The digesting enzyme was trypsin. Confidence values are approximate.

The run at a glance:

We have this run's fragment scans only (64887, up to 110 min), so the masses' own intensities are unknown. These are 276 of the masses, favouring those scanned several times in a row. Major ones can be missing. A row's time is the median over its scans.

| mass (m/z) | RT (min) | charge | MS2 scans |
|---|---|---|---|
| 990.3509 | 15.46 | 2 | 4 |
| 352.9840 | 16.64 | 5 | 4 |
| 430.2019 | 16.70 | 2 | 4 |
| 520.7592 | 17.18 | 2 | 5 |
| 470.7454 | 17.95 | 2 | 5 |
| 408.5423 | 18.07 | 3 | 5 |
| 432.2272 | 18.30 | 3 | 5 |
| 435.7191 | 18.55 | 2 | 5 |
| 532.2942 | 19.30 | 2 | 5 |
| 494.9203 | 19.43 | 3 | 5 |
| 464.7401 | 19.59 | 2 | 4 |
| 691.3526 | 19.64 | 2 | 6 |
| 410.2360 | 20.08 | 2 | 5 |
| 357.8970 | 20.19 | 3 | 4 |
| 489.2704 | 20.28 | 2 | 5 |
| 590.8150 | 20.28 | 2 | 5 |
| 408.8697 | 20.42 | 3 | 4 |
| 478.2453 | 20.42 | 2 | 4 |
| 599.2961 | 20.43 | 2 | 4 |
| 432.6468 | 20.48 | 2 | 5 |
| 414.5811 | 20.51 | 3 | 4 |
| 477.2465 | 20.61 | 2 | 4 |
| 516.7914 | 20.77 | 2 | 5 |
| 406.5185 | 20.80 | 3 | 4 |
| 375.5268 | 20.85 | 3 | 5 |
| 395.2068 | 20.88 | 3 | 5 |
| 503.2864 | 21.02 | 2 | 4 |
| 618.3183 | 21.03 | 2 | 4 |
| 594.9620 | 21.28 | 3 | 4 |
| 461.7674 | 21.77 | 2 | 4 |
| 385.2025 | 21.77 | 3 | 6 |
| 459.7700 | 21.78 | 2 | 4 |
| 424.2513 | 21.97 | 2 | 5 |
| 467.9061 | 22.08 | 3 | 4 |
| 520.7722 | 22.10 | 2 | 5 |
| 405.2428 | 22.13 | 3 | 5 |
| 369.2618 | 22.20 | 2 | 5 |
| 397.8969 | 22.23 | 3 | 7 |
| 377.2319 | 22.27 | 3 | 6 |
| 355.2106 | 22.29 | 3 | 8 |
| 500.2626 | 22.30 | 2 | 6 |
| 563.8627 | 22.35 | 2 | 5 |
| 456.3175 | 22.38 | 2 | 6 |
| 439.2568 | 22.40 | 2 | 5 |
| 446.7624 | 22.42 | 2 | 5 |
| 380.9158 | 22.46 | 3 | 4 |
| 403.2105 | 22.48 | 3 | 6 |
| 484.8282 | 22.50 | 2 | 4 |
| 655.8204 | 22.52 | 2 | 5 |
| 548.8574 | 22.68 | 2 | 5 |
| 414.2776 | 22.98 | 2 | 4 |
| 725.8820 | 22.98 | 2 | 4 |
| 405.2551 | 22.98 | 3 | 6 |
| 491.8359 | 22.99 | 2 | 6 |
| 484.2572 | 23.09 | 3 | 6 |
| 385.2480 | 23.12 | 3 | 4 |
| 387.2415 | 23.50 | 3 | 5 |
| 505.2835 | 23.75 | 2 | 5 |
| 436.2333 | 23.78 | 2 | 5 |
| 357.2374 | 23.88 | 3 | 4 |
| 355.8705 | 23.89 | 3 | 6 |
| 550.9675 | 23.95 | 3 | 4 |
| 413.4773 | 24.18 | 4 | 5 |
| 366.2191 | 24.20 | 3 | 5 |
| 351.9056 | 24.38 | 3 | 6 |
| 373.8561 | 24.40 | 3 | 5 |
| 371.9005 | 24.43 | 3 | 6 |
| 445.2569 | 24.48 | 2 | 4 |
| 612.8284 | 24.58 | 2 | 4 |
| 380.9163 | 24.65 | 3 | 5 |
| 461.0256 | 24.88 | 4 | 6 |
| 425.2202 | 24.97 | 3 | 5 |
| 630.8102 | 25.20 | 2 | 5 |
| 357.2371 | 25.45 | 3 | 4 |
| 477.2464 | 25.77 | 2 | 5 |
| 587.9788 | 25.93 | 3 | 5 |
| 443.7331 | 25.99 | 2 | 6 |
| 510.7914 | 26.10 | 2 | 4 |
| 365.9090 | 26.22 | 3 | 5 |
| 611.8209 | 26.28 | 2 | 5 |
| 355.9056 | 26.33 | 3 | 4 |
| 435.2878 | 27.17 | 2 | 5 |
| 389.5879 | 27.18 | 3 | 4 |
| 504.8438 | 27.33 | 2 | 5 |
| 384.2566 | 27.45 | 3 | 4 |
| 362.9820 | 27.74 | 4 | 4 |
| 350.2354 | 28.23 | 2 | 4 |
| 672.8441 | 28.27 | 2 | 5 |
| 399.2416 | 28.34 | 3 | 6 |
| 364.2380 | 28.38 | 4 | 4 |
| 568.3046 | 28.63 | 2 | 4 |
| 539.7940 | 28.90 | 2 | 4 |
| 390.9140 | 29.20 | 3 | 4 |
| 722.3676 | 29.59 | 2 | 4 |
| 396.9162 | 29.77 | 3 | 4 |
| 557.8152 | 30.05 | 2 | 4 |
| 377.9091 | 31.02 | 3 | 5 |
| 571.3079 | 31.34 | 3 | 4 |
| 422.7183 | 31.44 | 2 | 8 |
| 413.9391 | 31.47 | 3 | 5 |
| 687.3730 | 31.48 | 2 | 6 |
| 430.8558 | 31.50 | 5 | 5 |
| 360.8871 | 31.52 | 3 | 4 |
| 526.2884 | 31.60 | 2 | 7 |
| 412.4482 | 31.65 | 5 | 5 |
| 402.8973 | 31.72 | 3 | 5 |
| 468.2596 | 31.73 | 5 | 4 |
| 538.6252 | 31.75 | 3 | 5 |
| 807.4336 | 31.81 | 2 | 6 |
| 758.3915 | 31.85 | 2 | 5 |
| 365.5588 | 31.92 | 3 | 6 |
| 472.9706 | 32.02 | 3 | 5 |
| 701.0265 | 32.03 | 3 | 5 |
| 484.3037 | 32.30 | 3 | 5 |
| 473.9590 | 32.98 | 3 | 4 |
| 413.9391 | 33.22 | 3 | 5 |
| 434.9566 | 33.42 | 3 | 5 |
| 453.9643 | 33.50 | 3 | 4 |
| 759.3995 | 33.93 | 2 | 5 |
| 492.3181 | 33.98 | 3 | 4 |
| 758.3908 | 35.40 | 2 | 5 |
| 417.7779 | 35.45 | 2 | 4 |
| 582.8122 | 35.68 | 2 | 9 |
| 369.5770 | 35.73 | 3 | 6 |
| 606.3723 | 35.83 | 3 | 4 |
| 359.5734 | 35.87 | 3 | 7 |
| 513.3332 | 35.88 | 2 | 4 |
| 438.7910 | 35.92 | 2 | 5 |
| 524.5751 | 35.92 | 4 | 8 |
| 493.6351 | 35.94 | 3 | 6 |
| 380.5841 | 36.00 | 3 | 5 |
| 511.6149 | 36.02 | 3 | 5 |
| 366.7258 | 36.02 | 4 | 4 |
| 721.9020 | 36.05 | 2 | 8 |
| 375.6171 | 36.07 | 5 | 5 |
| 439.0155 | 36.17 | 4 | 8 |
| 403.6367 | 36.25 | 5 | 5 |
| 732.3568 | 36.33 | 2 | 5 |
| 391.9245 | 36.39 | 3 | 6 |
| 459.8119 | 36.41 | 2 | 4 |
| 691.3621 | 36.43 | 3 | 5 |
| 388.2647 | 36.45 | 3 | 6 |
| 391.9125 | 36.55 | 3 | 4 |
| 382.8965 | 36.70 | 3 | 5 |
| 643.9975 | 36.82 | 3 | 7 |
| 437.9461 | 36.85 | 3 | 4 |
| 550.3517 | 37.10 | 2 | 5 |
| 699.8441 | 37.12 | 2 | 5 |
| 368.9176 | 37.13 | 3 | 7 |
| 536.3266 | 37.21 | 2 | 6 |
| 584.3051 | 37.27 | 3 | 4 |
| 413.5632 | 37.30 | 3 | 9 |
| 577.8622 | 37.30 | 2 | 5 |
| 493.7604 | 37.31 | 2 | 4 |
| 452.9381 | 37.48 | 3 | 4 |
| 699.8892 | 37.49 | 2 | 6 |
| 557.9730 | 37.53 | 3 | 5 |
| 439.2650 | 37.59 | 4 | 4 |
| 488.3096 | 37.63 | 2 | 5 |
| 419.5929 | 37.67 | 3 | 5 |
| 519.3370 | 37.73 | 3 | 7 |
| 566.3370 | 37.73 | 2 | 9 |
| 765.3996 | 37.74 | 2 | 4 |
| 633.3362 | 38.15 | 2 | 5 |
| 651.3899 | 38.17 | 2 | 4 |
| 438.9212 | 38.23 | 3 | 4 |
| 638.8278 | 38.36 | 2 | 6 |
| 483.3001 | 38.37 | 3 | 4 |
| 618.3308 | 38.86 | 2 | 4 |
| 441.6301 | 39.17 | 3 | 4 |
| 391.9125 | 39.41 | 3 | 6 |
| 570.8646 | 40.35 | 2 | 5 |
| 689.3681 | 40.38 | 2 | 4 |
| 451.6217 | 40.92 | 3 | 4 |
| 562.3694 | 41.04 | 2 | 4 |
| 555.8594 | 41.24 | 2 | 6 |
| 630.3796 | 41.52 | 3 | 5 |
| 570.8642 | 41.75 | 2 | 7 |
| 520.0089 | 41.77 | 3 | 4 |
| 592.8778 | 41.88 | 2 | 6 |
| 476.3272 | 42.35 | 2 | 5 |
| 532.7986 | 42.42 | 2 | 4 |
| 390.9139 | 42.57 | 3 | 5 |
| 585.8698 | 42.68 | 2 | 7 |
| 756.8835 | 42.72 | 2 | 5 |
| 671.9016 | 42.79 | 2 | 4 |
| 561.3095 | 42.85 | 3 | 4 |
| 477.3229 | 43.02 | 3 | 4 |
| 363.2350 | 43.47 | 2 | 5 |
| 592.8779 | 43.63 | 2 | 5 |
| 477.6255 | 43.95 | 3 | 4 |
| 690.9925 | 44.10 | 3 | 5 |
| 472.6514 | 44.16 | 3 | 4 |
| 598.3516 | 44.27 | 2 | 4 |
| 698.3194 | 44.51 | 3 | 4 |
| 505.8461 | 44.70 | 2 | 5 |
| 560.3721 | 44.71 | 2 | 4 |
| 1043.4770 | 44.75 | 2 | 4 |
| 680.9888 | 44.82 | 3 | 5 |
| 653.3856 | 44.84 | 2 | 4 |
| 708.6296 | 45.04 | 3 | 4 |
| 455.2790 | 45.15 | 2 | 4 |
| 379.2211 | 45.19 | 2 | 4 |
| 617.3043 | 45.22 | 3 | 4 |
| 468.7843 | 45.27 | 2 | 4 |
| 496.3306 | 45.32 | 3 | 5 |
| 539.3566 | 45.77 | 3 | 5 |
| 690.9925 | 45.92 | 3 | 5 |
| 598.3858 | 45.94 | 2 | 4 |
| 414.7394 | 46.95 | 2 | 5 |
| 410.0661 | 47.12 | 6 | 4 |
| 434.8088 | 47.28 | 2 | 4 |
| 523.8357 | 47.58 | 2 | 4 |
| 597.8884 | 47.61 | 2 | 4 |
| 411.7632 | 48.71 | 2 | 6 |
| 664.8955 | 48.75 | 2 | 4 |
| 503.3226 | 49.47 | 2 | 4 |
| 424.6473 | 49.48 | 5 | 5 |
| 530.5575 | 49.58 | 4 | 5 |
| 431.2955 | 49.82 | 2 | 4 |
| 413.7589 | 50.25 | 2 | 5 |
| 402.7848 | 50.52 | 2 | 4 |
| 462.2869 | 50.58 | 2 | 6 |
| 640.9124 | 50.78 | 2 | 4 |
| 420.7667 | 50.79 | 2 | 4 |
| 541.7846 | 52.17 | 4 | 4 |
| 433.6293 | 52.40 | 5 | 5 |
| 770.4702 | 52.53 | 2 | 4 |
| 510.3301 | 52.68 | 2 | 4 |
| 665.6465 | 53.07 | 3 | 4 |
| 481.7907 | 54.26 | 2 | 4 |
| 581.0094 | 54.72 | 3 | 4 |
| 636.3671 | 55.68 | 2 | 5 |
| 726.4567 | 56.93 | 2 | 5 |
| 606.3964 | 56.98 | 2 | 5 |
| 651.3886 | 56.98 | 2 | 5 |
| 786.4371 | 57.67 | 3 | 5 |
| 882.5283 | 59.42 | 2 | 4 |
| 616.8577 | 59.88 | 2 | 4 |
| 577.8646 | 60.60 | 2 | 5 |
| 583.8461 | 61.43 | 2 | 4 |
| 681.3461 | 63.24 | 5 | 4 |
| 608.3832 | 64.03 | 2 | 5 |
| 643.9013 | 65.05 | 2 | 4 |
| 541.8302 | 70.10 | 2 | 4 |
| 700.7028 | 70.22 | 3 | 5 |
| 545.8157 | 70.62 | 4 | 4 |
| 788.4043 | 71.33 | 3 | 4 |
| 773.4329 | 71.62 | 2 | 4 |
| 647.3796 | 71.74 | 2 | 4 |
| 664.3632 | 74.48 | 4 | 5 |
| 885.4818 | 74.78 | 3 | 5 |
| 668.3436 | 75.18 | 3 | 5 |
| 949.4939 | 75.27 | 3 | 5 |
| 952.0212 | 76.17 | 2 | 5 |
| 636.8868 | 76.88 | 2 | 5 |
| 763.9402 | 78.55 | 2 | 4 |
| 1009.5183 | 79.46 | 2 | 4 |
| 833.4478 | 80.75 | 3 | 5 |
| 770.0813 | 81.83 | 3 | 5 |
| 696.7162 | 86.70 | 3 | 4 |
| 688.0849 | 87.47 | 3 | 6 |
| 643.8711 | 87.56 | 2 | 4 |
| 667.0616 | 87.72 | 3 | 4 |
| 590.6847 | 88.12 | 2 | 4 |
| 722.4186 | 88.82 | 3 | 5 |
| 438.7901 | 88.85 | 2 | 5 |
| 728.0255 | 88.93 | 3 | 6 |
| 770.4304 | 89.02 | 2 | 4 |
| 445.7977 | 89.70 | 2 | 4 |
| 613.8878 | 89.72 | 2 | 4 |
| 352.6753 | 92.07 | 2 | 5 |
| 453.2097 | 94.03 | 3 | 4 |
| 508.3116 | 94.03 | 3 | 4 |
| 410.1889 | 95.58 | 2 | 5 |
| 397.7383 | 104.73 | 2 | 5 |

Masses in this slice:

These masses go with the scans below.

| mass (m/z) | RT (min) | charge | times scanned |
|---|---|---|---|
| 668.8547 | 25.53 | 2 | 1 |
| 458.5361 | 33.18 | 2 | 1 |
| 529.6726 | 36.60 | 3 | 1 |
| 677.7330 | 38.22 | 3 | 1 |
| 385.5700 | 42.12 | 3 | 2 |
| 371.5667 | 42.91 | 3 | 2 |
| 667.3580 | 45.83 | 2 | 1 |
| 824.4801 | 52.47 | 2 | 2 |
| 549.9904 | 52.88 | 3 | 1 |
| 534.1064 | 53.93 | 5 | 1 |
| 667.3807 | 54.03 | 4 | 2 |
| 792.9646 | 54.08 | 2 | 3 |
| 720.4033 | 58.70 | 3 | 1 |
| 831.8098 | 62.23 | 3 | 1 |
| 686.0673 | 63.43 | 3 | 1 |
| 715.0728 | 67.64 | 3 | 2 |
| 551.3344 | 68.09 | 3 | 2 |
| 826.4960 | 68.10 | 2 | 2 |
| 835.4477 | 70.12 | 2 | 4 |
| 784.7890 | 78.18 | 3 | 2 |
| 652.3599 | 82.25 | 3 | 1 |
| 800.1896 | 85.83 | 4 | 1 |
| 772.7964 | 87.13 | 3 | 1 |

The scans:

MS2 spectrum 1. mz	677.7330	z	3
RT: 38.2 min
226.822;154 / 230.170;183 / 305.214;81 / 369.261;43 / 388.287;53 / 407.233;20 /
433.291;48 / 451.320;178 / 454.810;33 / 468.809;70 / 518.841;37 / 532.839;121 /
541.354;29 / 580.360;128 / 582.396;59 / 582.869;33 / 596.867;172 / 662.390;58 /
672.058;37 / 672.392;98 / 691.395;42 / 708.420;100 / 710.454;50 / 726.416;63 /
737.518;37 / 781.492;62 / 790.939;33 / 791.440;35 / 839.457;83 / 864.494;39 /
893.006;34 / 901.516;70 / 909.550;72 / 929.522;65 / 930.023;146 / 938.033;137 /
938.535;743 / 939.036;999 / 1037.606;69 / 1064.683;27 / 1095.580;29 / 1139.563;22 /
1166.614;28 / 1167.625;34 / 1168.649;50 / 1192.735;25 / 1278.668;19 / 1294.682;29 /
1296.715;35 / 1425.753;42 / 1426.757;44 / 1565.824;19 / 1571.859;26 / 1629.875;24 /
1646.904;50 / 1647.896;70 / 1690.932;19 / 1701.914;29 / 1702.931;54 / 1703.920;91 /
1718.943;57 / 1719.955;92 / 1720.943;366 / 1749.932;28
Plausible peptides: {"(tmtpro)-K(tmtpro)QAQQMQEK(tmtpro)": 0.99}
Peak assignments: intact tag 305.214; b1^2 369.261; b2^2 433.291; y1 451.320; b3^2 468.809; b4^2 532.839; y2 580.360; b5^2 596.867; b6^2 662.390; parent-NH3^3 672.058; y3-NH3 691.395; y3 708.420; b7^2 726.416; b1 737.518; b8^2 790.939; b8^2 iso1 791.440; y4 839.457; y6 1095.580; y7 1166.614; y7 iso1 1167.625; b5 1192.735; y8 1294.682

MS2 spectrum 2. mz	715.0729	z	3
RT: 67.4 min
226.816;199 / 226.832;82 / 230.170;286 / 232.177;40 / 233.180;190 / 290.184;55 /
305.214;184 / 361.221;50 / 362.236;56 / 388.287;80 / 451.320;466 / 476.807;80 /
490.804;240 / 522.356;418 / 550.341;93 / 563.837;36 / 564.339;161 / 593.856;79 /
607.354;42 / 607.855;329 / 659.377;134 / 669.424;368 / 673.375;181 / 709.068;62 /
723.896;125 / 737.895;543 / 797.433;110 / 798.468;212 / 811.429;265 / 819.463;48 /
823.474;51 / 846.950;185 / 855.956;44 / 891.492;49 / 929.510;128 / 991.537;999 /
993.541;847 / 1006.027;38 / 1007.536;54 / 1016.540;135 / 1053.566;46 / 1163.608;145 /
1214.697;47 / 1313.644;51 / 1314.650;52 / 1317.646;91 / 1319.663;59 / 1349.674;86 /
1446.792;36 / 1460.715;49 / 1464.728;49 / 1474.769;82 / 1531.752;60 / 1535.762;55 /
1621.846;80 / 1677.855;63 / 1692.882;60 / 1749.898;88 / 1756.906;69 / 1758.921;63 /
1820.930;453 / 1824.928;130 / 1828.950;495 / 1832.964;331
Plausible peptides: {"(tmtpro)-GK(tmtpro)GEFSMEFAK(tmtpro)": 0.99}
Peak assignments: intact tag 305.214; b1 362.236; y1 451.320; b4^2 490.804; y2 522.356; b5^2 564.339; b6^2 607.855; y3 669.424; b7^2 673.375; parent-H2O^3 709.068; b8^2 737.895; y4 798.468; b9^2 811.429; b10^2 846.950; y10^2 891.492; y5 929.510; y6 1016.540; y7 1163.608; b6 1214.697; y9 1349.674; b9 1621.846; b10 1692.882

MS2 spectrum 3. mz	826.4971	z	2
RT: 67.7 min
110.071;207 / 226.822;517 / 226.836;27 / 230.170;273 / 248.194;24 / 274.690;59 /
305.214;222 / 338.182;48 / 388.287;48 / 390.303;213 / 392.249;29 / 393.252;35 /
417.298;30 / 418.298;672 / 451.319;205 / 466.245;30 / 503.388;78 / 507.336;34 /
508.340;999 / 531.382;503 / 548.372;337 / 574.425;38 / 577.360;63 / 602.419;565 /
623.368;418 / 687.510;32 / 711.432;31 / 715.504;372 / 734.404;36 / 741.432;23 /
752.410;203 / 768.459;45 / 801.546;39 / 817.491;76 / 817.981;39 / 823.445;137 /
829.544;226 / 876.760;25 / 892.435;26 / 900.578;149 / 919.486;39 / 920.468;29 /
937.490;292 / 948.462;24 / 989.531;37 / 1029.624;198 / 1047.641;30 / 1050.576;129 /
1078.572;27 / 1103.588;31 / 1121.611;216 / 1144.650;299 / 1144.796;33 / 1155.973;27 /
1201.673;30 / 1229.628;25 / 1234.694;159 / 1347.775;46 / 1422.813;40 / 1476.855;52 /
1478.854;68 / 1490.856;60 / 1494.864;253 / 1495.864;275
Plausible peptides: {"(tmtpro)-LIAINAEN(deam)GK(tmtpro)": 0.99}
Peak assignments: intact tag 305.214; a1 390.303; b1 418.298; y1 451.319; a2 503.388; y2 508.340; b2 531.382; a3 574.425; b3 602.419; y3 623.368; a4 687.510; b4 715.504; y4-H2O 734.404; y4 752.410; a5 801.546; parent-H2O^2 817.491; parent-NH3^2 817.981; y5 823.445; b5 829.544; b6 900.578; y6-H2O 919.486; y6-NH3 920.468; y6 937.490; b7 1029.624; y7 1050.576; y8 1121.611; b8 1144.650; b9 1201.673; y9 1234.694

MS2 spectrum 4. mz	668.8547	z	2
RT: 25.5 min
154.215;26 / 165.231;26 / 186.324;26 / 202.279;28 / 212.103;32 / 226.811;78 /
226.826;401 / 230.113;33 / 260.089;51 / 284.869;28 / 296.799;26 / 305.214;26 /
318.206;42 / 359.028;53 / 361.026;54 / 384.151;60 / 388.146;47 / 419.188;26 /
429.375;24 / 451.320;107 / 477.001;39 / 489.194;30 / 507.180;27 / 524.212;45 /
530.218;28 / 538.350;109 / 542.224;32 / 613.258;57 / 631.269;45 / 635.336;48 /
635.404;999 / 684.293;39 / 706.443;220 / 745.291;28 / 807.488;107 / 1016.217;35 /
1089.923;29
Plausible peptides: {"AASGDQTAPSK(tmtpro)": 0.99}
Peak assignments: b3-H2O 212.103; b3 230.113; int. SGD 260.089; intact tag 305.214; b5-H2O 384.151; int. SGDQ 388.146; y1 451.320; b6 530.218; y2 538.350; b7-H2O 613.258; b7 631.269; y3 635.404; b8-H2O 684.293; y4 706.443; y5 807.488

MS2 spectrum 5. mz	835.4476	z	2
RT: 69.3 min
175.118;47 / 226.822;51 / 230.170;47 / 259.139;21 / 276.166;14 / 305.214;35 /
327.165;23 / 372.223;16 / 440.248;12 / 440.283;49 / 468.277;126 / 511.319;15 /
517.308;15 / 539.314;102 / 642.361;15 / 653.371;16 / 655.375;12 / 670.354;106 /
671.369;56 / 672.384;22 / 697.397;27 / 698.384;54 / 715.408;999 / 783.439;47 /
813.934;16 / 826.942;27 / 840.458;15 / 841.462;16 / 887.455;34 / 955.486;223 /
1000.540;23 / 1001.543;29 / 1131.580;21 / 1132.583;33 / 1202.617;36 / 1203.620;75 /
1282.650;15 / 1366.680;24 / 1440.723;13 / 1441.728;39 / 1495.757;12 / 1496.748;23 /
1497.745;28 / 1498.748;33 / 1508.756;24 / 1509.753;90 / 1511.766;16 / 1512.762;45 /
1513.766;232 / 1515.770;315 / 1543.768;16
Plausible peptides: {"(tmtpro)-YAMIGDPTGALTR": 0.99}
Peak assignments: y1 175.118; y2-NH3 259.139; y2 276.166; intact tag 305.214; int. PTGA 327.165; y3-NH3 372.223; int. PTGAL 440.248; a1 440.283; b1 468.277; a2 511.319; y5 517.308; b2 539.314; a3 642.361; b3 670.354; y7-H2O 697.397; y7-NH3 698.384; y7 715.408; b4 783.439; b5 840.458; b5 iso1 841.462; y9 887.455; b6 955.486; y10 1000.540; y11 1131.580; y12 1202.617

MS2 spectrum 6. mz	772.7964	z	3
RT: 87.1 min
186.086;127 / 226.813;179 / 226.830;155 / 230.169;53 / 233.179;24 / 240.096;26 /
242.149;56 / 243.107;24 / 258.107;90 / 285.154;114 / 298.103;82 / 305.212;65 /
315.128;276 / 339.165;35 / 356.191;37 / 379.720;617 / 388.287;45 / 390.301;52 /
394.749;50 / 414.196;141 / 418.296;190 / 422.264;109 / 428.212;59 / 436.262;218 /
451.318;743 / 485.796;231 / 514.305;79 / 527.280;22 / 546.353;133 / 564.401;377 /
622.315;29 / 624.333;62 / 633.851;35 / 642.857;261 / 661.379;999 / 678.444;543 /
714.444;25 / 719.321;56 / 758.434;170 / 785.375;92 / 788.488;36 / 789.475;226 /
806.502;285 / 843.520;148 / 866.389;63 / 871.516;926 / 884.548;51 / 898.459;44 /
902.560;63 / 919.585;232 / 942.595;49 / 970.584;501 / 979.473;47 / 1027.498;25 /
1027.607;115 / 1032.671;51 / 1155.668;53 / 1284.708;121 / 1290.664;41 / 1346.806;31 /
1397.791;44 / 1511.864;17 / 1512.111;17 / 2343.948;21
Plausible peptides: {"(tmtpro)-IQDPIVGQEILQNLK(tmtpro)": 0.50, "(tmtpro)-IQDPLVGQELLQNLK(tmtpro)": 0.50}
Peak assignments (top candidate): int. GQ 186.086; int. QE-H2O 240.096; int. LQ 242.149; int. QN 243.107; int. QE 258.107; int. VGQ 285.154; intact tag 305.212; int. GQE 315.128; int. LQN 356.191; a1 390.301; int. VGQE 414.196; b1 418.296; int. GQEI 428.212; y1 451.318; b2 546.353; y2 564.401; int. PIVGQE 624.333; b3 661.379; y3 678.444; b4 758.434; y4-H2O 788.488; y4-NH3 789.475; y4 806.502; a5 843.520; b5 871.516; y5-NH3 902.560; y5 919.585; a6 942.595; b6 970.584; b7 1027.607; y6 1032.671; b8 1155.668; b9 1284.708; b10 1397.791

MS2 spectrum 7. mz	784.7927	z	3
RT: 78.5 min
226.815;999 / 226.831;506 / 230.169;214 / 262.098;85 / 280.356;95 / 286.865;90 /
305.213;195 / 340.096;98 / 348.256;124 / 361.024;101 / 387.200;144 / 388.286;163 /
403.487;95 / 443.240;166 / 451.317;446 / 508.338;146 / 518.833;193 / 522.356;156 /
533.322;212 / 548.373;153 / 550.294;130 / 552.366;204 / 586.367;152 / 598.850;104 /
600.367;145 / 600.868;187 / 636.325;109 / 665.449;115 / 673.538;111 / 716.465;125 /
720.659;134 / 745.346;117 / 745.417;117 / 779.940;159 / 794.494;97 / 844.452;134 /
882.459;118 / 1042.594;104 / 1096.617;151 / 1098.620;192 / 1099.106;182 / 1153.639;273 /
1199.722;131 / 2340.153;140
Plausible peptides: {"(tmtpro)-IDK(tmtpro)AYPFDELTK(tmtpro)": 0.99}
Peak assignments: intact tag 305.213; y1 451.317; b4^2 518.833; b2 533.322; y2 552.366; b5^2 600.367; b5^2 iso1 600.868; y3 665.449; b8^2 779.940; y4 794.494; b9^2 844.452; y7 1153.639; b5 1199.722

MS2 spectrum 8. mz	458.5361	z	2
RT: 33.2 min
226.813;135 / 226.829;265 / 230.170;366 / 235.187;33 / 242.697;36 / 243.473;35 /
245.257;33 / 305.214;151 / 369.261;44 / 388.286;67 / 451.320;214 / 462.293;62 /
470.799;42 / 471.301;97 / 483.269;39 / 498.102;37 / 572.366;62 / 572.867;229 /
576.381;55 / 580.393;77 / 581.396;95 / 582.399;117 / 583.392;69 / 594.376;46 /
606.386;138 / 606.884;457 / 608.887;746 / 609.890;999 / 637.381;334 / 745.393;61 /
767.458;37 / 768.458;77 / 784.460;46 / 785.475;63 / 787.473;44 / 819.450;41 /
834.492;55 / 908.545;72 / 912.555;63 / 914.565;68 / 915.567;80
Plausible peptides: unassigned

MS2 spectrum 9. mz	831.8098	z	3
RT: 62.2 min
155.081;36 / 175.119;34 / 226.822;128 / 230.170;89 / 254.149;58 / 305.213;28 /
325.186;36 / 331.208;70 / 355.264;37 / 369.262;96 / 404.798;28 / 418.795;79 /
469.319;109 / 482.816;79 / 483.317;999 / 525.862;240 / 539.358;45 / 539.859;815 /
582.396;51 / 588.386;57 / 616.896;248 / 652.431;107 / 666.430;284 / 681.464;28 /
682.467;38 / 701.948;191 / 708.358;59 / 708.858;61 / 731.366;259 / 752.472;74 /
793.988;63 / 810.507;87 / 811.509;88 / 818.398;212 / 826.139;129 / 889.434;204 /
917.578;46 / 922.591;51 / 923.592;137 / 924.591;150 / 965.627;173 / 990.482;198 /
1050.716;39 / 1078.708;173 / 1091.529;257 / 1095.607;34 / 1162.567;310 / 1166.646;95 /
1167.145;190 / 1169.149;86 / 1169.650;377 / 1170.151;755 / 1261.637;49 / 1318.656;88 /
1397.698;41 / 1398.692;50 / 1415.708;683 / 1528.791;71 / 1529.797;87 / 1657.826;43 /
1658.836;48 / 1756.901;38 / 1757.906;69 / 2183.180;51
Plausible peptides: {"(tmtpro)-K(tmtpro)VEIPGVATTASPSSEVGR": 0.99}
Peak assignments: int. PG 155.081; y1 175.119; int. PGV 254.149; intact tag 305.213; int. PGVA 325.186; y3 331.208; b1^2 369.262; b2^2 418.795; b3^2 483.317; b4^2 539.859; b5^2 588.386; b6^2 616.896; b7^2 666.430; b8^2 701.948; y15^2 708.358; y15^2 iso1 708.858; y7 731.366; b9^2 752.472; b10-H2O^2 793.988; y8 818.398; parent-NH3^3 826.139; y9 889.434; b3 965.627; y10 990.482; a4 1050.716; b4 1078.708; y11 1091.529; y12 1162.567; y13 1261.637; y14 1318.656; y15-H2O 1397.698; y15-NH3 1398.692; y15 1415.708; y16 1528.791; y16 iso1 1529.797; y17 1657.826; y17 iso1 1658.836; y18 1756.901; y18 iso1 1757.906

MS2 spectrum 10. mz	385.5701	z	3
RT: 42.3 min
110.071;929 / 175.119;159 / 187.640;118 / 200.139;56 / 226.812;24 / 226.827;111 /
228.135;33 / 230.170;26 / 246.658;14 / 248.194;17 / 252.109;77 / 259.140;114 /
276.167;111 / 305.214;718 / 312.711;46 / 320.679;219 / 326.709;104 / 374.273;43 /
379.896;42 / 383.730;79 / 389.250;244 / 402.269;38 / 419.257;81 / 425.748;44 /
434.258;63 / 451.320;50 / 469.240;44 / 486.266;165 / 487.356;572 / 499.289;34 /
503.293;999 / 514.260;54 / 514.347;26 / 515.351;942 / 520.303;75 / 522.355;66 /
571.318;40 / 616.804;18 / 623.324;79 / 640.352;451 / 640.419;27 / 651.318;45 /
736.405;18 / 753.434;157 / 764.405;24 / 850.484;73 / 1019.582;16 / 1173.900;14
Plausible peptides: {"(tmtpro)-PLHNLTR": 0.99}
Peak assignments: imm(H) 110.071; y1 175.119; int. NL-CO 200.139; int. NL 228.135; int. HN 252.109; y2-NH3 259.140; y2 276.167; intact tag 305.214; y5^2 320.679; b3^2 326.709; a1 374.273; parent-NH3^3 379.896; b4^2 383.730; y3 389.250; b1 402.269; y4-NH3 486.266; a2 487.356; y4 503.293; b2 515.351; y5-NH3 623.324; y5 640.352; y6-NH3 736.405; y6 753.434

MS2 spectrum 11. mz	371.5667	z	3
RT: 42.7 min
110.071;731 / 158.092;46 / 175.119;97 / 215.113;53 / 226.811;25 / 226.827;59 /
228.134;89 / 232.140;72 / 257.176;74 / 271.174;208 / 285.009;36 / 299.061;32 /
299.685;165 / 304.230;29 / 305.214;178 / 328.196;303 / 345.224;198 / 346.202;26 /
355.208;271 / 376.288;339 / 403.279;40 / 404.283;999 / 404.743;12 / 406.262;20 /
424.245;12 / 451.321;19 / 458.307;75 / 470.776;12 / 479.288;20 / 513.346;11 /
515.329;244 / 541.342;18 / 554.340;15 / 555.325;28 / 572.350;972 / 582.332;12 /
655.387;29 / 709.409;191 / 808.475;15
Plausible peptides: {"(tmtpro)-VHGGILGR": 0.99}
Peak assignments: imm(H) 110.071; y1-NH3 158.092; y1 175.119; y2-NH3 215.113; int. GGI 228.134; y2 232.140; b2^2 271.174; b3^2 299.685; intact tag 305.214; b4^2 328.196; y3 345.224; y7^2 355.208; a1 376.288; b1 404.283; y4 458.307; a2 513.346; y5 515.329; b2 541.342; y6-NH3 555.325; y6 572.350; b4 655.387; y7 709.409

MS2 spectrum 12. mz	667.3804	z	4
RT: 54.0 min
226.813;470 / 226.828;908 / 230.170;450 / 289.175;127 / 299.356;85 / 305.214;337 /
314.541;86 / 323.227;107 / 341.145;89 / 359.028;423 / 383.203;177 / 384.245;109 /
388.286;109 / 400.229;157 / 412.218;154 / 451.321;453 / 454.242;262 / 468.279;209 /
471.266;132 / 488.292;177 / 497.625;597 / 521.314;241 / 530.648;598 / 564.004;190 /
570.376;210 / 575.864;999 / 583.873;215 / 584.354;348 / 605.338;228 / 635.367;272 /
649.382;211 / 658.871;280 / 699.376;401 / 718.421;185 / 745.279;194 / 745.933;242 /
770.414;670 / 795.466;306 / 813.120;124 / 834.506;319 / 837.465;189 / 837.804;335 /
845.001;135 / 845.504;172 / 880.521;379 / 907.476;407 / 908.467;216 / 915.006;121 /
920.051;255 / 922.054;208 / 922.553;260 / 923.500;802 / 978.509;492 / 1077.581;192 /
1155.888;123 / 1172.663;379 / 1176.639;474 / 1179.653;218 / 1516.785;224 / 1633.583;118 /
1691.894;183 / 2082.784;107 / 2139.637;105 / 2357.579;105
Plausible peptides: {"(tmtpro)-YHIK(tmtpro)PENVVAHADIAPQR": 0.99}
Peak assignments: intact tag 305.214; int. PEN 341.145; y3-NH3 383.203; b4^3 384.245; y3 400.229; y8^2 454.242; b1 468.279; y4 471.266; b7^3 497.625; b8^3 530.648; b4^2 575.864; y5 584.354; b2 605.338; y6 699.376; b3 718.421; b7^2 745.933; y7 770.414; b8^2 795.466; b9^2 845.001; b9^2 iso1 845.504; b10^2 880.521; y8 907.476; y9 978.509; y10 1077.581; y11 1176.639; y14 1516.785

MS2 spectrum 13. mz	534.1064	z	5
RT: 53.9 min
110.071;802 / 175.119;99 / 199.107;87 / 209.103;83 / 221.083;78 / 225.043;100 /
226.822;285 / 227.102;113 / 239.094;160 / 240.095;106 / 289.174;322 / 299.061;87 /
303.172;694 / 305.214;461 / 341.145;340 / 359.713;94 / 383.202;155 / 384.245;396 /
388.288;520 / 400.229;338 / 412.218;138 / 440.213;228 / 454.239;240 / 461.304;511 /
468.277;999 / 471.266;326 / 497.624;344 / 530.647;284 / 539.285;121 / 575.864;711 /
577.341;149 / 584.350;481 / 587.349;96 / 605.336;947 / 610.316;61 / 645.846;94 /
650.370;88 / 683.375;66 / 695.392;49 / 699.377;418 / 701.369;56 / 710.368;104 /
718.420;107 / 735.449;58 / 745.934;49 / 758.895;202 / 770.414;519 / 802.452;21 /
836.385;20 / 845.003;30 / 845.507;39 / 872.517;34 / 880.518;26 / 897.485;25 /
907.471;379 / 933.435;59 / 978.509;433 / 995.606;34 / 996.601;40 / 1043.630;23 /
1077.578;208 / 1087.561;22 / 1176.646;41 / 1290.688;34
The same neutral mass as scan 12, at another charge and at about the same time. Recurring here: that scan's y5, y6, y7, y8, y8^2, y9, y10 and y11.
Plausible peptides: {"(tmtpro)-YHIK(tmtpro)PENVVAHADIAPQR": 0.99}
Peak assignments: imm(H) 110.071; y1 175.119; int. PE-CO 199.107; int. AH 209.103; int. PE 227.102; intact tag 305.214; int. PEN 341.145; b3^2 359.713; y3-NH3 383.202; b4^3 384.245; y3 400.229; int. PENV 440.213; y8^2 454.239; b1 468.277; y4 471.266; b7^3 497.624; b8^3 530.647; int. PENVV 539.285; b4^2 575.864; a2 577.341; y5 584.350; b10^3 587.349; b2 605.336; int. PENVVA 610.316; y12^2 645.846; y15^3 650.370; y6 699.377; y13-H2O^2 701.369; y13^2 710.368; b3 718.420; b7^2 745.934; y14^2 758.895; y7 770.414; b9^2 845.003; b9^2 iso1 845.507; b10^2 880.518; y8 907.471; y9 978.509; y10 1077.578; y11 1176.646; y12 1290.688

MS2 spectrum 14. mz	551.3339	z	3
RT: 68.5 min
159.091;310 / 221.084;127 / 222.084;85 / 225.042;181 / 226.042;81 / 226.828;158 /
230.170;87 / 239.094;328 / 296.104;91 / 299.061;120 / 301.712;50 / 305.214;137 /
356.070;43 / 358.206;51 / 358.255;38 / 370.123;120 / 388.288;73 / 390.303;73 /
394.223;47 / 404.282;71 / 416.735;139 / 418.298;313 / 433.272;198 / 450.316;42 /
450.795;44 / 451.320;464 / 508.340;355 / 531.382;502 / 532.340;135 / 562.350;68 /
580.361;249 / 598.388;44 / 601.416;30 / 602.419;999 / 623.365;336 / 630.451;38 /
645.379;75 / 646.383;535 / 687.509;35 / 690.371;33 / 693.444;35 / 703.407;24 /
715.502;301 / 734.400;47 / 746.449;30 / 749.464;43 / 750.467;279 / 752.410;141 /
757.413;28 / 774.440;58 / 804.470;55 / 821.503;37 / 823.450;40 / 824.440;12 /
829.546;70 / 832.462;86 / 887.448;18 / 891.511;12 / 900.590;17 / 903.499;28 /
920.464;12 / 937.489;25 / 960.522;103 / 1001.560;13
Same neutral mass as scan 3, at another charge. Shared peaks include scan 3's b5, b6, y1, y2, y3, y4, y5 and y6.
Plausible peptides: {"(tmtpro)-LIAINAEN(deam)GK(tmtpro)": 0.99}
Peak assignments: intact tag 305.214; a1 390.303; b1 418.298; y1 451.320; y2 508.340; b2 531.382; b3 602.419; y3 623.365; a4 687.509; b4 715.502; y4-H2O 734.400; y4 752.410; y5 823.450; b5 829.546; b6 900.590; y6-NH3 920.464; y6 937.489

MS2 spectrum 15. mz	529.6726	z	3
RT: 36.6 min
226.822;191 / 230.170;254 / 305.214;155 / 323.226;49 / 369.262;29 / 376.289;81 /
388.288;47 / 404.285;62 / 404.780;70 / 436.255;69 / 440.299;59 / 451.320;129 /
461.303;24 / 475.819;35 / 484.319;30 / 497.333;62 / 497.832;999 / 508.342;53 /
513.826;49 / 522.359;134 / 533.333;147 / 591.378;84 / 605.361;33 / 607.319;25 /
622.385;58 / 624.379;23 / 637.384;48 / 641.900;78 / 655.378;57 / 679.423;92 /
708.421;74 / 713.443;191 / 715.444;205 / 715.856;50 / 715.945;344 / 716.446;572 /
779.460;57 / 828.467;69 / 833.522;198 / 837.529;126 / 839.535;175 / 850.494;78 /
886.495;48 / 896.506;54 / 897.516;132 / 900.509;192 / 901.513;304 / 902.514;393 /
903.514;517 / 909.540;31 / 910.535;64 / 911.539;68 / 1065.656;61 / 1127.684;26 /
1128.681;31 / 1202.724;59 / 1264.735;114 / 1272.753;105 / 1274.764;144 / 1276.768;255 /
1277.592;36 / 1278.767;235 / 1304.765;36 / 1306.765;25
Plausible peptides: {"(tmtpro)-K(tmtpro)AAADAK(tmtpro)": 0.90}
Peak assignments: intact tag 305.214; b1^2 369.262; b2^2 404.780; b3^2 440.299; y1 451.320; b4^2 475.819; y2 522.359; b5^2 533.333; y3 637.384; y4 708.421; y5 779.460; y6 850.494; b5 1065.656

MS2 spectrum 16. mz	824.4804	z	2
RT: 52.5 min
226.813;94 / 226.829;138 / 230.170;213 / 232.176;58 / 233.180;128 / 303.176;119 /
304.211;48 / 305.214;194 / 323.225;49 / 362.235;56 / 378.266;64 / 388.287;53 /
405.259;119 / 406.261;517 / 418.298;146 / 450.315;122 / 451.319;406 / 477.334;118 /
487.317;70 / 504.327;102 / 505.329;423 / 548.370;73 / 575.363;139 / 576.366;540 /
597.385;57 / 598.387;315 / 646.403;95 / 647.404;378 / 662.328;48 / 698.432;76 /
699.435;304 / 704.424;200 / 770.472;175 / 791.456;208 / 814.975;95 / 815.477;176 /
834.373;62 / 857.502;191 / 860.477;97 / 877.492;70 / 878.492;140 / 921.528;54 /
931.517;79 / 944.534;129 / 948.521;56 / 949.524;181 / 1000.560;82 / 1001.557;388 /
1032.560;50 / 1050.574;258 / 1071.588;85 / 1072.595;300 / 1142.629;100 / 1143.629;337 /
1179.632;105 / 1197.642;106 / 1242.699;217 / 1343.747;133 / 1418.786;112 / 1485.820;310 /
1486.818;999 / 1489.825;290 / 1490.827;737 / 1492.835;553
Plausible peptides: {"(tmtpro)-TVAAGSSATFK(tmtpro)": 0.99}
Peak assignments: intact tag 305.214; a1 378.266; b1 406.261; y1 451.319; a2 477.334; b2-H2O 487.317; b2 505.329; a3 548.370; b3 576.366; y2 598.387; b4 647.404; y3 699.435; b5 704.424; y4 770.472; b6 791.456; parent-H2O^2 815.477; y5 857.502; b7-H2O 860.477; b7 878.492; a8 921.528; b8-H2O 931.517; y6 944.534; b8 949.524; y7 1001.557; b9-H2O 1032.560; b9 1050.574; y8 1072.595; y9 1143.629; b10-H2O 1179.632; b10 1197.642; y10 1242.699

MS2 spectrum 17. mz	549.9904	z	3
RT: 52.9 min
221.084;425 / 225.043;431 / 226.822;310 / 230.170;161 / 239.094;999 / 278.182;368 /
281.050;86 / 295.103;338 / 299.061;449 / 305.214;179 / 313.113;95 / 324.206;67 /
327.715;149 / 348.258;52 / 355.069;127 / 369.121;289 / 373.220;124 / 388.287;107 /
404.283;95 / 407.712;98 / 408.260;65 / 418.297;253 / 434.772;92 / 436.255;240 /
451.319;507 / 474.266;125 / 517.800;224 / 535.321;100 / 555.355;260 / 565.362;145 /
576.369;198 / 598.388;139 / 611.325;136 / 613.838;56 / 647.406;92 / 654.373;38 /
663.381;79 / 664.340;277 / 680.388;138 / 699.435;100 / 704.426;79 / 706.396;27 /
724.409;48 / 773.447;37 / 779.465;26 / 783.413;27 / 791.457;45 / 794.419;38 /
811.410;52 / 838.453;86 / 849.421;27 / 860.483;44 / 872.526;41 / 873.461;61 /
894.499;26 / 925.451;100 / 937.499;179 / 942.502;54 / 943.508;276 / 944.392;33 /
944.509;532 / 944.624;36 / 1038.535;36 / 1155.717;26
The same neutral mass as scan 16, in a different charge state and at about the same time. Recurring here: scan 16's b3, b4, b5, b6, y1, y2 and y3.
Plausible peptides: {"(tmtpro)-TVAAGSSATFK(tmtpro)": 0.90}
Peak assignments: intact tag 305.214; y1 451.319; b3 576.369; y2 598.388; b4 647.406; y3 699.435; b5 704.426; b6-H2O 773.447; b6 791.457; b7-H2O 860.483
Probable co-eluting peptide: (tmtpro)-MNNFNLHTPTR (3+, m/z 550.29): y3 373.220; y4 474.266; y5 611.325; b3 664.340; y6 724.409; b4 811.410; y7 838.453; b5 925.451; b6 1038.535

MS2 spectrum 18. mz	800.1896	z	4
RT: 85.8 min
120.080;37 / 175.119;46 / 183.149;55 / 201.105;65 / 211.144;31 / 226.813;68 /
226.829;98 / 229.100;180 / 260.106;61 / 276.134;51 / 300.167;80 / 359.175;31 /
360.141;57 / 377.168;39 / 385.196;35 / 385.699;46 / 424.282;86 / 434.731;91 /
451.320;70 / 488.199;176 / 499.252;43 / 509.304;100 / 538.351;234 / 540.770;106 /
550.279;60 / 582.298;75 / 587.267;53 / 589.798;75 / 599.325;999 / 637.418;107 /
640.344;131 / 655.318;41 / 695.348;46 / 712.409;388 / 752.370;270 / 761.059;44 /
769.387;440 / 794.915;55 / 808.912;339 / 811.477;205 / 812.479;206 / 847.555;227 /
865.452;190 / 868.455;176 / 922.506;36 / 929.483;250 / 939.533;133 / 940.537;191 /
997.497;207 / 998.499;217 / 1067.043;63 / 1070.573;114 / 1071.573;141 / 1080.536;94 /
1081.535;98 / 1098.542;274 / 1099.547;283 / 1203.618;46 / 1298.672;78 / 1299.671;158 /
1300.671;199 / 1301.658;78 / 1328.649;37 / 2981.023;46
Plausible peptides: {"(tmtpro)-AGAGIARDEDENLIQFQFAPLVSK(tmtpro)": 0.90}
Peak assignments: imm(F) 120.080; y5^2 424.282; y1 451.320; y2 538.351; y3 637.418; b11^2 695.348; b12^2 752.370; b13^2 808.912; y5 847.555; b14^2 865.452; b15^2 929.483; b17^2 1067.043

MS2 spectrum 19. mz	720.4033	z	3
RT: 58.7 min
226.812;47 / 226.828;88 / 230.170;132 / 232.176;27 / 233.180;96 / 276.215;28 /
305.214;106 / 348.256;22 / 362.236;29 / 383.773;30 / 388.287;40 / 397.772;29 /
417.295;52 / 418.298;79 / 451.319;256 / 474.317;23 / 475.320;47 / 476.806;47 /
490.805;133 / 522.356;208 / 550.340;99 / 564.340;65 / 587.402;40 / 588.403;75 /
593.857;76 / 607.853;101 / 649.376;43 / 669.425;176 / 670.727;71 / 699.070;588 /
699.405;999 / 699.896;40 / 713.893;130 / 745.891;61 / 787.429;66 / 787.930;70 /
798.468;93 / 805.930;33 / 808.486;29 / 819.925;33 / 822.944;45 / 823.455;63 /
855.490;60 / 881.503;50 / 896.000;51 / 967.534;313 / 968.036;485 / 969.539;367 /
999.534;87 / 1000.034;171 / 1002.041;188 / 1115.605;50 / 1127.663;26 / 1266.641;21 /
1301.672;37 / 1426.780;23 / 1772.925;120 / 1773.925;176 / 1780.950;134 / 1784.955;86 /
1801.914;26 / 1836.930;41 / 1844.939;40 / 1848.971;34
Against scan 2, the neutral mass is about 15.99 Da heavier. The peaks in common include that scan's b1, b4^2, b5^2, b6^2, y1, y2, y3 and y4. Moved by the same mass, divided by the ion's charge: scan 2's b8^2 to 745.891.
Plausible peptides: {"(tmtpro)-GK(tmtpro)GEFSM(ox)EFAK(tmtpro)": 0.99}
Peak assignments: intact tag 305.214; b1 362.236; b2^2 397.772; y1 451.319; b4^2 490.805; y2 522.356; b5^2 564.340; b6^2 607.853; y3 669.425; parent-CH4SO^3 699.070; parent-CH4SO^3 iso1 699.405; b8^2 745.891; y4 798.468; y5-CH4SO 881.503; y7-CH4SO 1115.605; b5 1127.663; y9-CH4SO 1301.672; b8-CH4SO 1426.780; y10-NH3 1780.950

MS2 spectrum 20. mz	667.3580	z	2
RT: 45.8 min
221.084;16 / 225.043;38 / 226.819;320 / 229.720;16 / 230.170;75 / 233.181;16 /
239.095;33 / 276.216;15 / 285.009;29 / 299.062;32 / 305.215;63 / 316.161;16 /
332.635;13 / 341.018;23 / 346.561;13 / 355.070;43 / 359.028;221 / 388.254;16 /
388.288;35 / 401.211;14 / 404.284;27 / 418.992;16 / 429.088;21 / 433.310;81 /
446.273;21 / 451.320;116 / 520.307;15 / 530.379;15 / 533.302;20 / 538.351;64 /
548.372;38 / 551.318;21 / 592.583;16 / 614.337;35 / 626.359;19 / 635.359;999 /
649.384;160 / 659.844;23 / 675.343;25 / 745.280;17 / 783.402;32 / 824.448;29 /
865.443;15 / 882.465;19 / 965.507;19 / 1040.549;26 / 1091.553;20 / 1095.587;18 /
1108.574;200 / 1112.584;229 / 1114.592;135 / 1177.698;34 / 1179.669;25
Plausible peptides: {"(tmtpro)-M(ox)VYSSLGTR": 0.90}
Peak assignments: intact tag 305.215; y3-NH3 316.161; y4 446.273; y5 533.302; b2 551.318; parent-CH4SO^2 635.359; y7 783.402; b5-CH4SO 824.448; y8-NH3 865.443; y8 882.465; b7-H2O 1040.549

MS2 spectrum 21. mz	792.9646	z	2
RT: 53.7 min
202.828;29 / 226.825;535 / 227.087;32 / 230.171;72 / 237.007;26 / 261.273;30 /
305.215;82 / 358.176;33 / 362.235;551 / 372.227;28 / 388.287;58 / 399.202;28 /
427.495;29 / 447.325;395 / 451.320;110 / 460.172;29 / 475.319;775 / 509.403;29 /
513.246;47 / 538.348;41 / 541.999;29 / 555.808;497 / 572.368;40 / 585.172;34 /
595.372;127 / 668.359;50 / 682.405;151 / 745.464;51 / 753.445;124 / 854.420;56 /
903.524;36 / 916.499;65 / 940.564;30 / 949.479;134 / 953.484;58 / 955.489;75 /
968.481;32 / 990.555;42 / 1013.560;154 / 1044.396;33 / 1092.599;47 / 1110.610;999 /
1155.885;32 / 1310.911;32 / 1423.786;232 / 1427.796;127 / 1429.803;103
Plausible peptides: {"(tmtpro)-GIPPYASGSK(tmtpro)": 0.99}
Peak assignments: intact tag 305.215; int. PPY 358.176; b1 362.235; a2 447.325; y1 451.320; b2 475.319; y2 538.348; y8^2 555.808; b3 572.368; y3 595.372; y4 682.405; y5 753.445; b6 903.524; y6 916.499; b7 990.555; y7 1013.560; y8-H2O 1092.599; y8 1110.610

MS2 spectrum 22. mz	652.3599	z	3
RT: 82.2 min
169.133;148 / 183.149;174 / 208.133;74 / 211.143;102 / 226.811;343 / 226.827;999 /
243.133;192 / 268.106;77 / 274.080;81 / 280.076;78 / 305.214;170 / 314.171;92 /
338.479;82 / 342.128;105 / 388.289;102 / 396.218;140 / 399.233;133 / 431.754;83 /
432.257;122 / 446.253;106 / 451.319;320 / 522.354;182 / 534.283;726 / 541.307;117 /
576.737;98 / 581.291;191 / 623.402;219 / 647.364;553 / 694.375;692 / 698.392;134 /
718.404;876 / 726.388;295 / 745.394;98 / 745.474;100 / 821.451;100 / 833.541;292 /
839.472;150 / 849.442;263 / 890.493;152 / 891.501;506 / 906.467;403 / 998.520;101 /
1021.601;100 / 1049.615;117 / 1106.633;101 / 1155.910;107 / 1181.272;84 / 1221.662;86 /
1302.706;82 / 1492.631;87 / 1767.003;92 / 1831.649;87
Plausible peptides: {"(tmtpro)-NDIAMGPLINAAALE(-h2o)R": 0.85}
Peak assignments: intact tag 305.214; y3 399.233; b2 534.283; y5 541.307; b3 647.364; b4 718.404; y7 726.388; y8-H2O 821.451; y8 839.472; b5 849.442; b6 906.467; y10 1049.615; y11 1106.633

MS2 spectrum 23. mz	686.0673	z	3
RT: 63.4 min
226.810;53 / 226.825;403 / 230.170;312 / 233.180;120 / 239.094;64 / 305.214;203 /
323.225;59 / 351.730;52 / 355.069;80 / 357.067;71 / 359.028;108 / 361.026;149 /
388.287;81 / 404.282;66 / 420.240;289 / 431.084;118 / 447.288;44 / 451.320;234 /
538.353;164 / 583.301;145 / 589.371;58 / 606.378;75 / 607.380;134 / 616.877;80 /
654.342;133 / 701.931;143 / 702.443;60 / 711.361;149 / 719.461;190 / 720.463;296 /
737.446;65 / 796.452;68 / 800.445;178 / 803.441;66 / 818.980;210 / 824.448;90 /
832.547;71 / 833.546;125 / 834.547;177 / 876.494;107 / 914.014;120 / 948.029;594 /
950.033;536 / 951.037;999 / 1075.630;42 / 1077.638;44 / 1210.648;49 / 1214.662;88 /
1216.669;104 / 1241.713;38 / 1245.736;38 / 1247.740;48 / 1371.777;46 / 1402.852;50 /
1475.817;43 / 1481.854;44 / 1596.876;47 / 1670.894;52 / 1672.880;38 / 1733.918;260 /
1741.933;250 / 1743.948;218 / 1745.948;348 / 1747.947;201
Plausible peptides: {"(tmtpro)-DYAGIK(tmtpro)DFSK(tmtpro)": 0.99}
Peak assignments: intact tag 305.214; b1 420.240; y1 451.320; y2 538.353; b2 583.301; y5^2 616.877; b3 654.342; y7^2 701.931; b4 711.361; y8^2 737.446; a5 796.452; y4 800.445; b9^2 803.441; y9^2 818.980; b5 824.448; b7 1371.777; y7 1402.852

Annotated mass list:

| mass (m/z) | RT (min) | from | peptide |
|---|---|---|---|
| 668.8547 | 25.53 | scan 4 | AASGDQTAPSK(tmtpro) |
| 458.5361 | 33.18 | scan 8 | no label |
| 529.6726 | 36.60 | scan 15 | (tmtpro)-K(tmtpro)AAADAK(tmtpro) |
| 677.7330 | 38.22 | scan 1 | (tmtpro)-K(tmtpro)QAQQMQEK(tmtpro) |
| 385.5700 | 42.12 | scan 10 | (tmtpro)-PLHNLTR |
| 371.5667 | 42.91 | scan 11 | (tmtpro)-VHGGILGR |
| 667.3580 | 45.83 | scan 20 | (tmtpro)-M(ox)VYSSLGTR |
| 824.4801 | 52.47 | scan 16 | (tmtpro)-TVAAGSSATFK(tmtpro) |
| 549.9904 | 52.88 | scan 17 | (tmtpro)-TVAAGSSATFK(tmtpro) |
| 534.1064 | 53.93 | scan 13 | (tmtpro)-YHIK(tmtpro)PENVVAHADIAPQR |
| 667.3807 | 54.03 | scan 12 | (tmtpro)-YHIK(tmtpro)PENVVAHADIAPQR |
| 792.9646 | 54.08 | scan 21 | (tmtpro)-GIPPYASGSK(tmtpro) |
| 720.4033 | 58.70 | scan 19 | (tmtpro)-GK(tmtpro)GEFSM(ox)EFAK(tmtpro) |
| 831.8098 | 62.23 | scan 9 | (tmtpro)-K(tmtpro)VEIPGVATTASPSSEVGR |
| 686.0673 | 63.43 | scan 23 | (tmtpro)-DYAGIK(tmtpro)DFSK(tmtpro) |
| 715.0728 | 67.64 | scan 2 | (tmtpro)-GK(tmtpro)GEFSMEFAK(tmtpro) |
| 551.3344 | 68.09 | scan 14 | (tmtpro)-LIAINAEN(deam)GK(tmtpro) |
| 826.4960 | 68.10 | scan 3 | (tmtpro)-LIAINAEN(deam)GK(tmtpro) |
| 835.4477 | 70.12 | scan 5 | (tmtpro)-YAMIGDPTGALTR |
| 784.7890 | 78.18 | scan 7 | (tmtpro)-IDK(tmtpro)AYPFDELTK(tmtpro) |
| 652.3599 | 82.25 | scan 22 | (tmtpro)-NDIAMGPLINAAALE(-h2o)R |
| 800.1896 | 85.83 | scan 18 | (tmtpro)-AGAGIARDEDENLIQFQFAPLVSK(tmtpro) |
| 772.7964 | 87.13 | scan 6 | (tmtpro)-IQDPIVGQEILQNLK(tmtpro) (I or L uncertain) |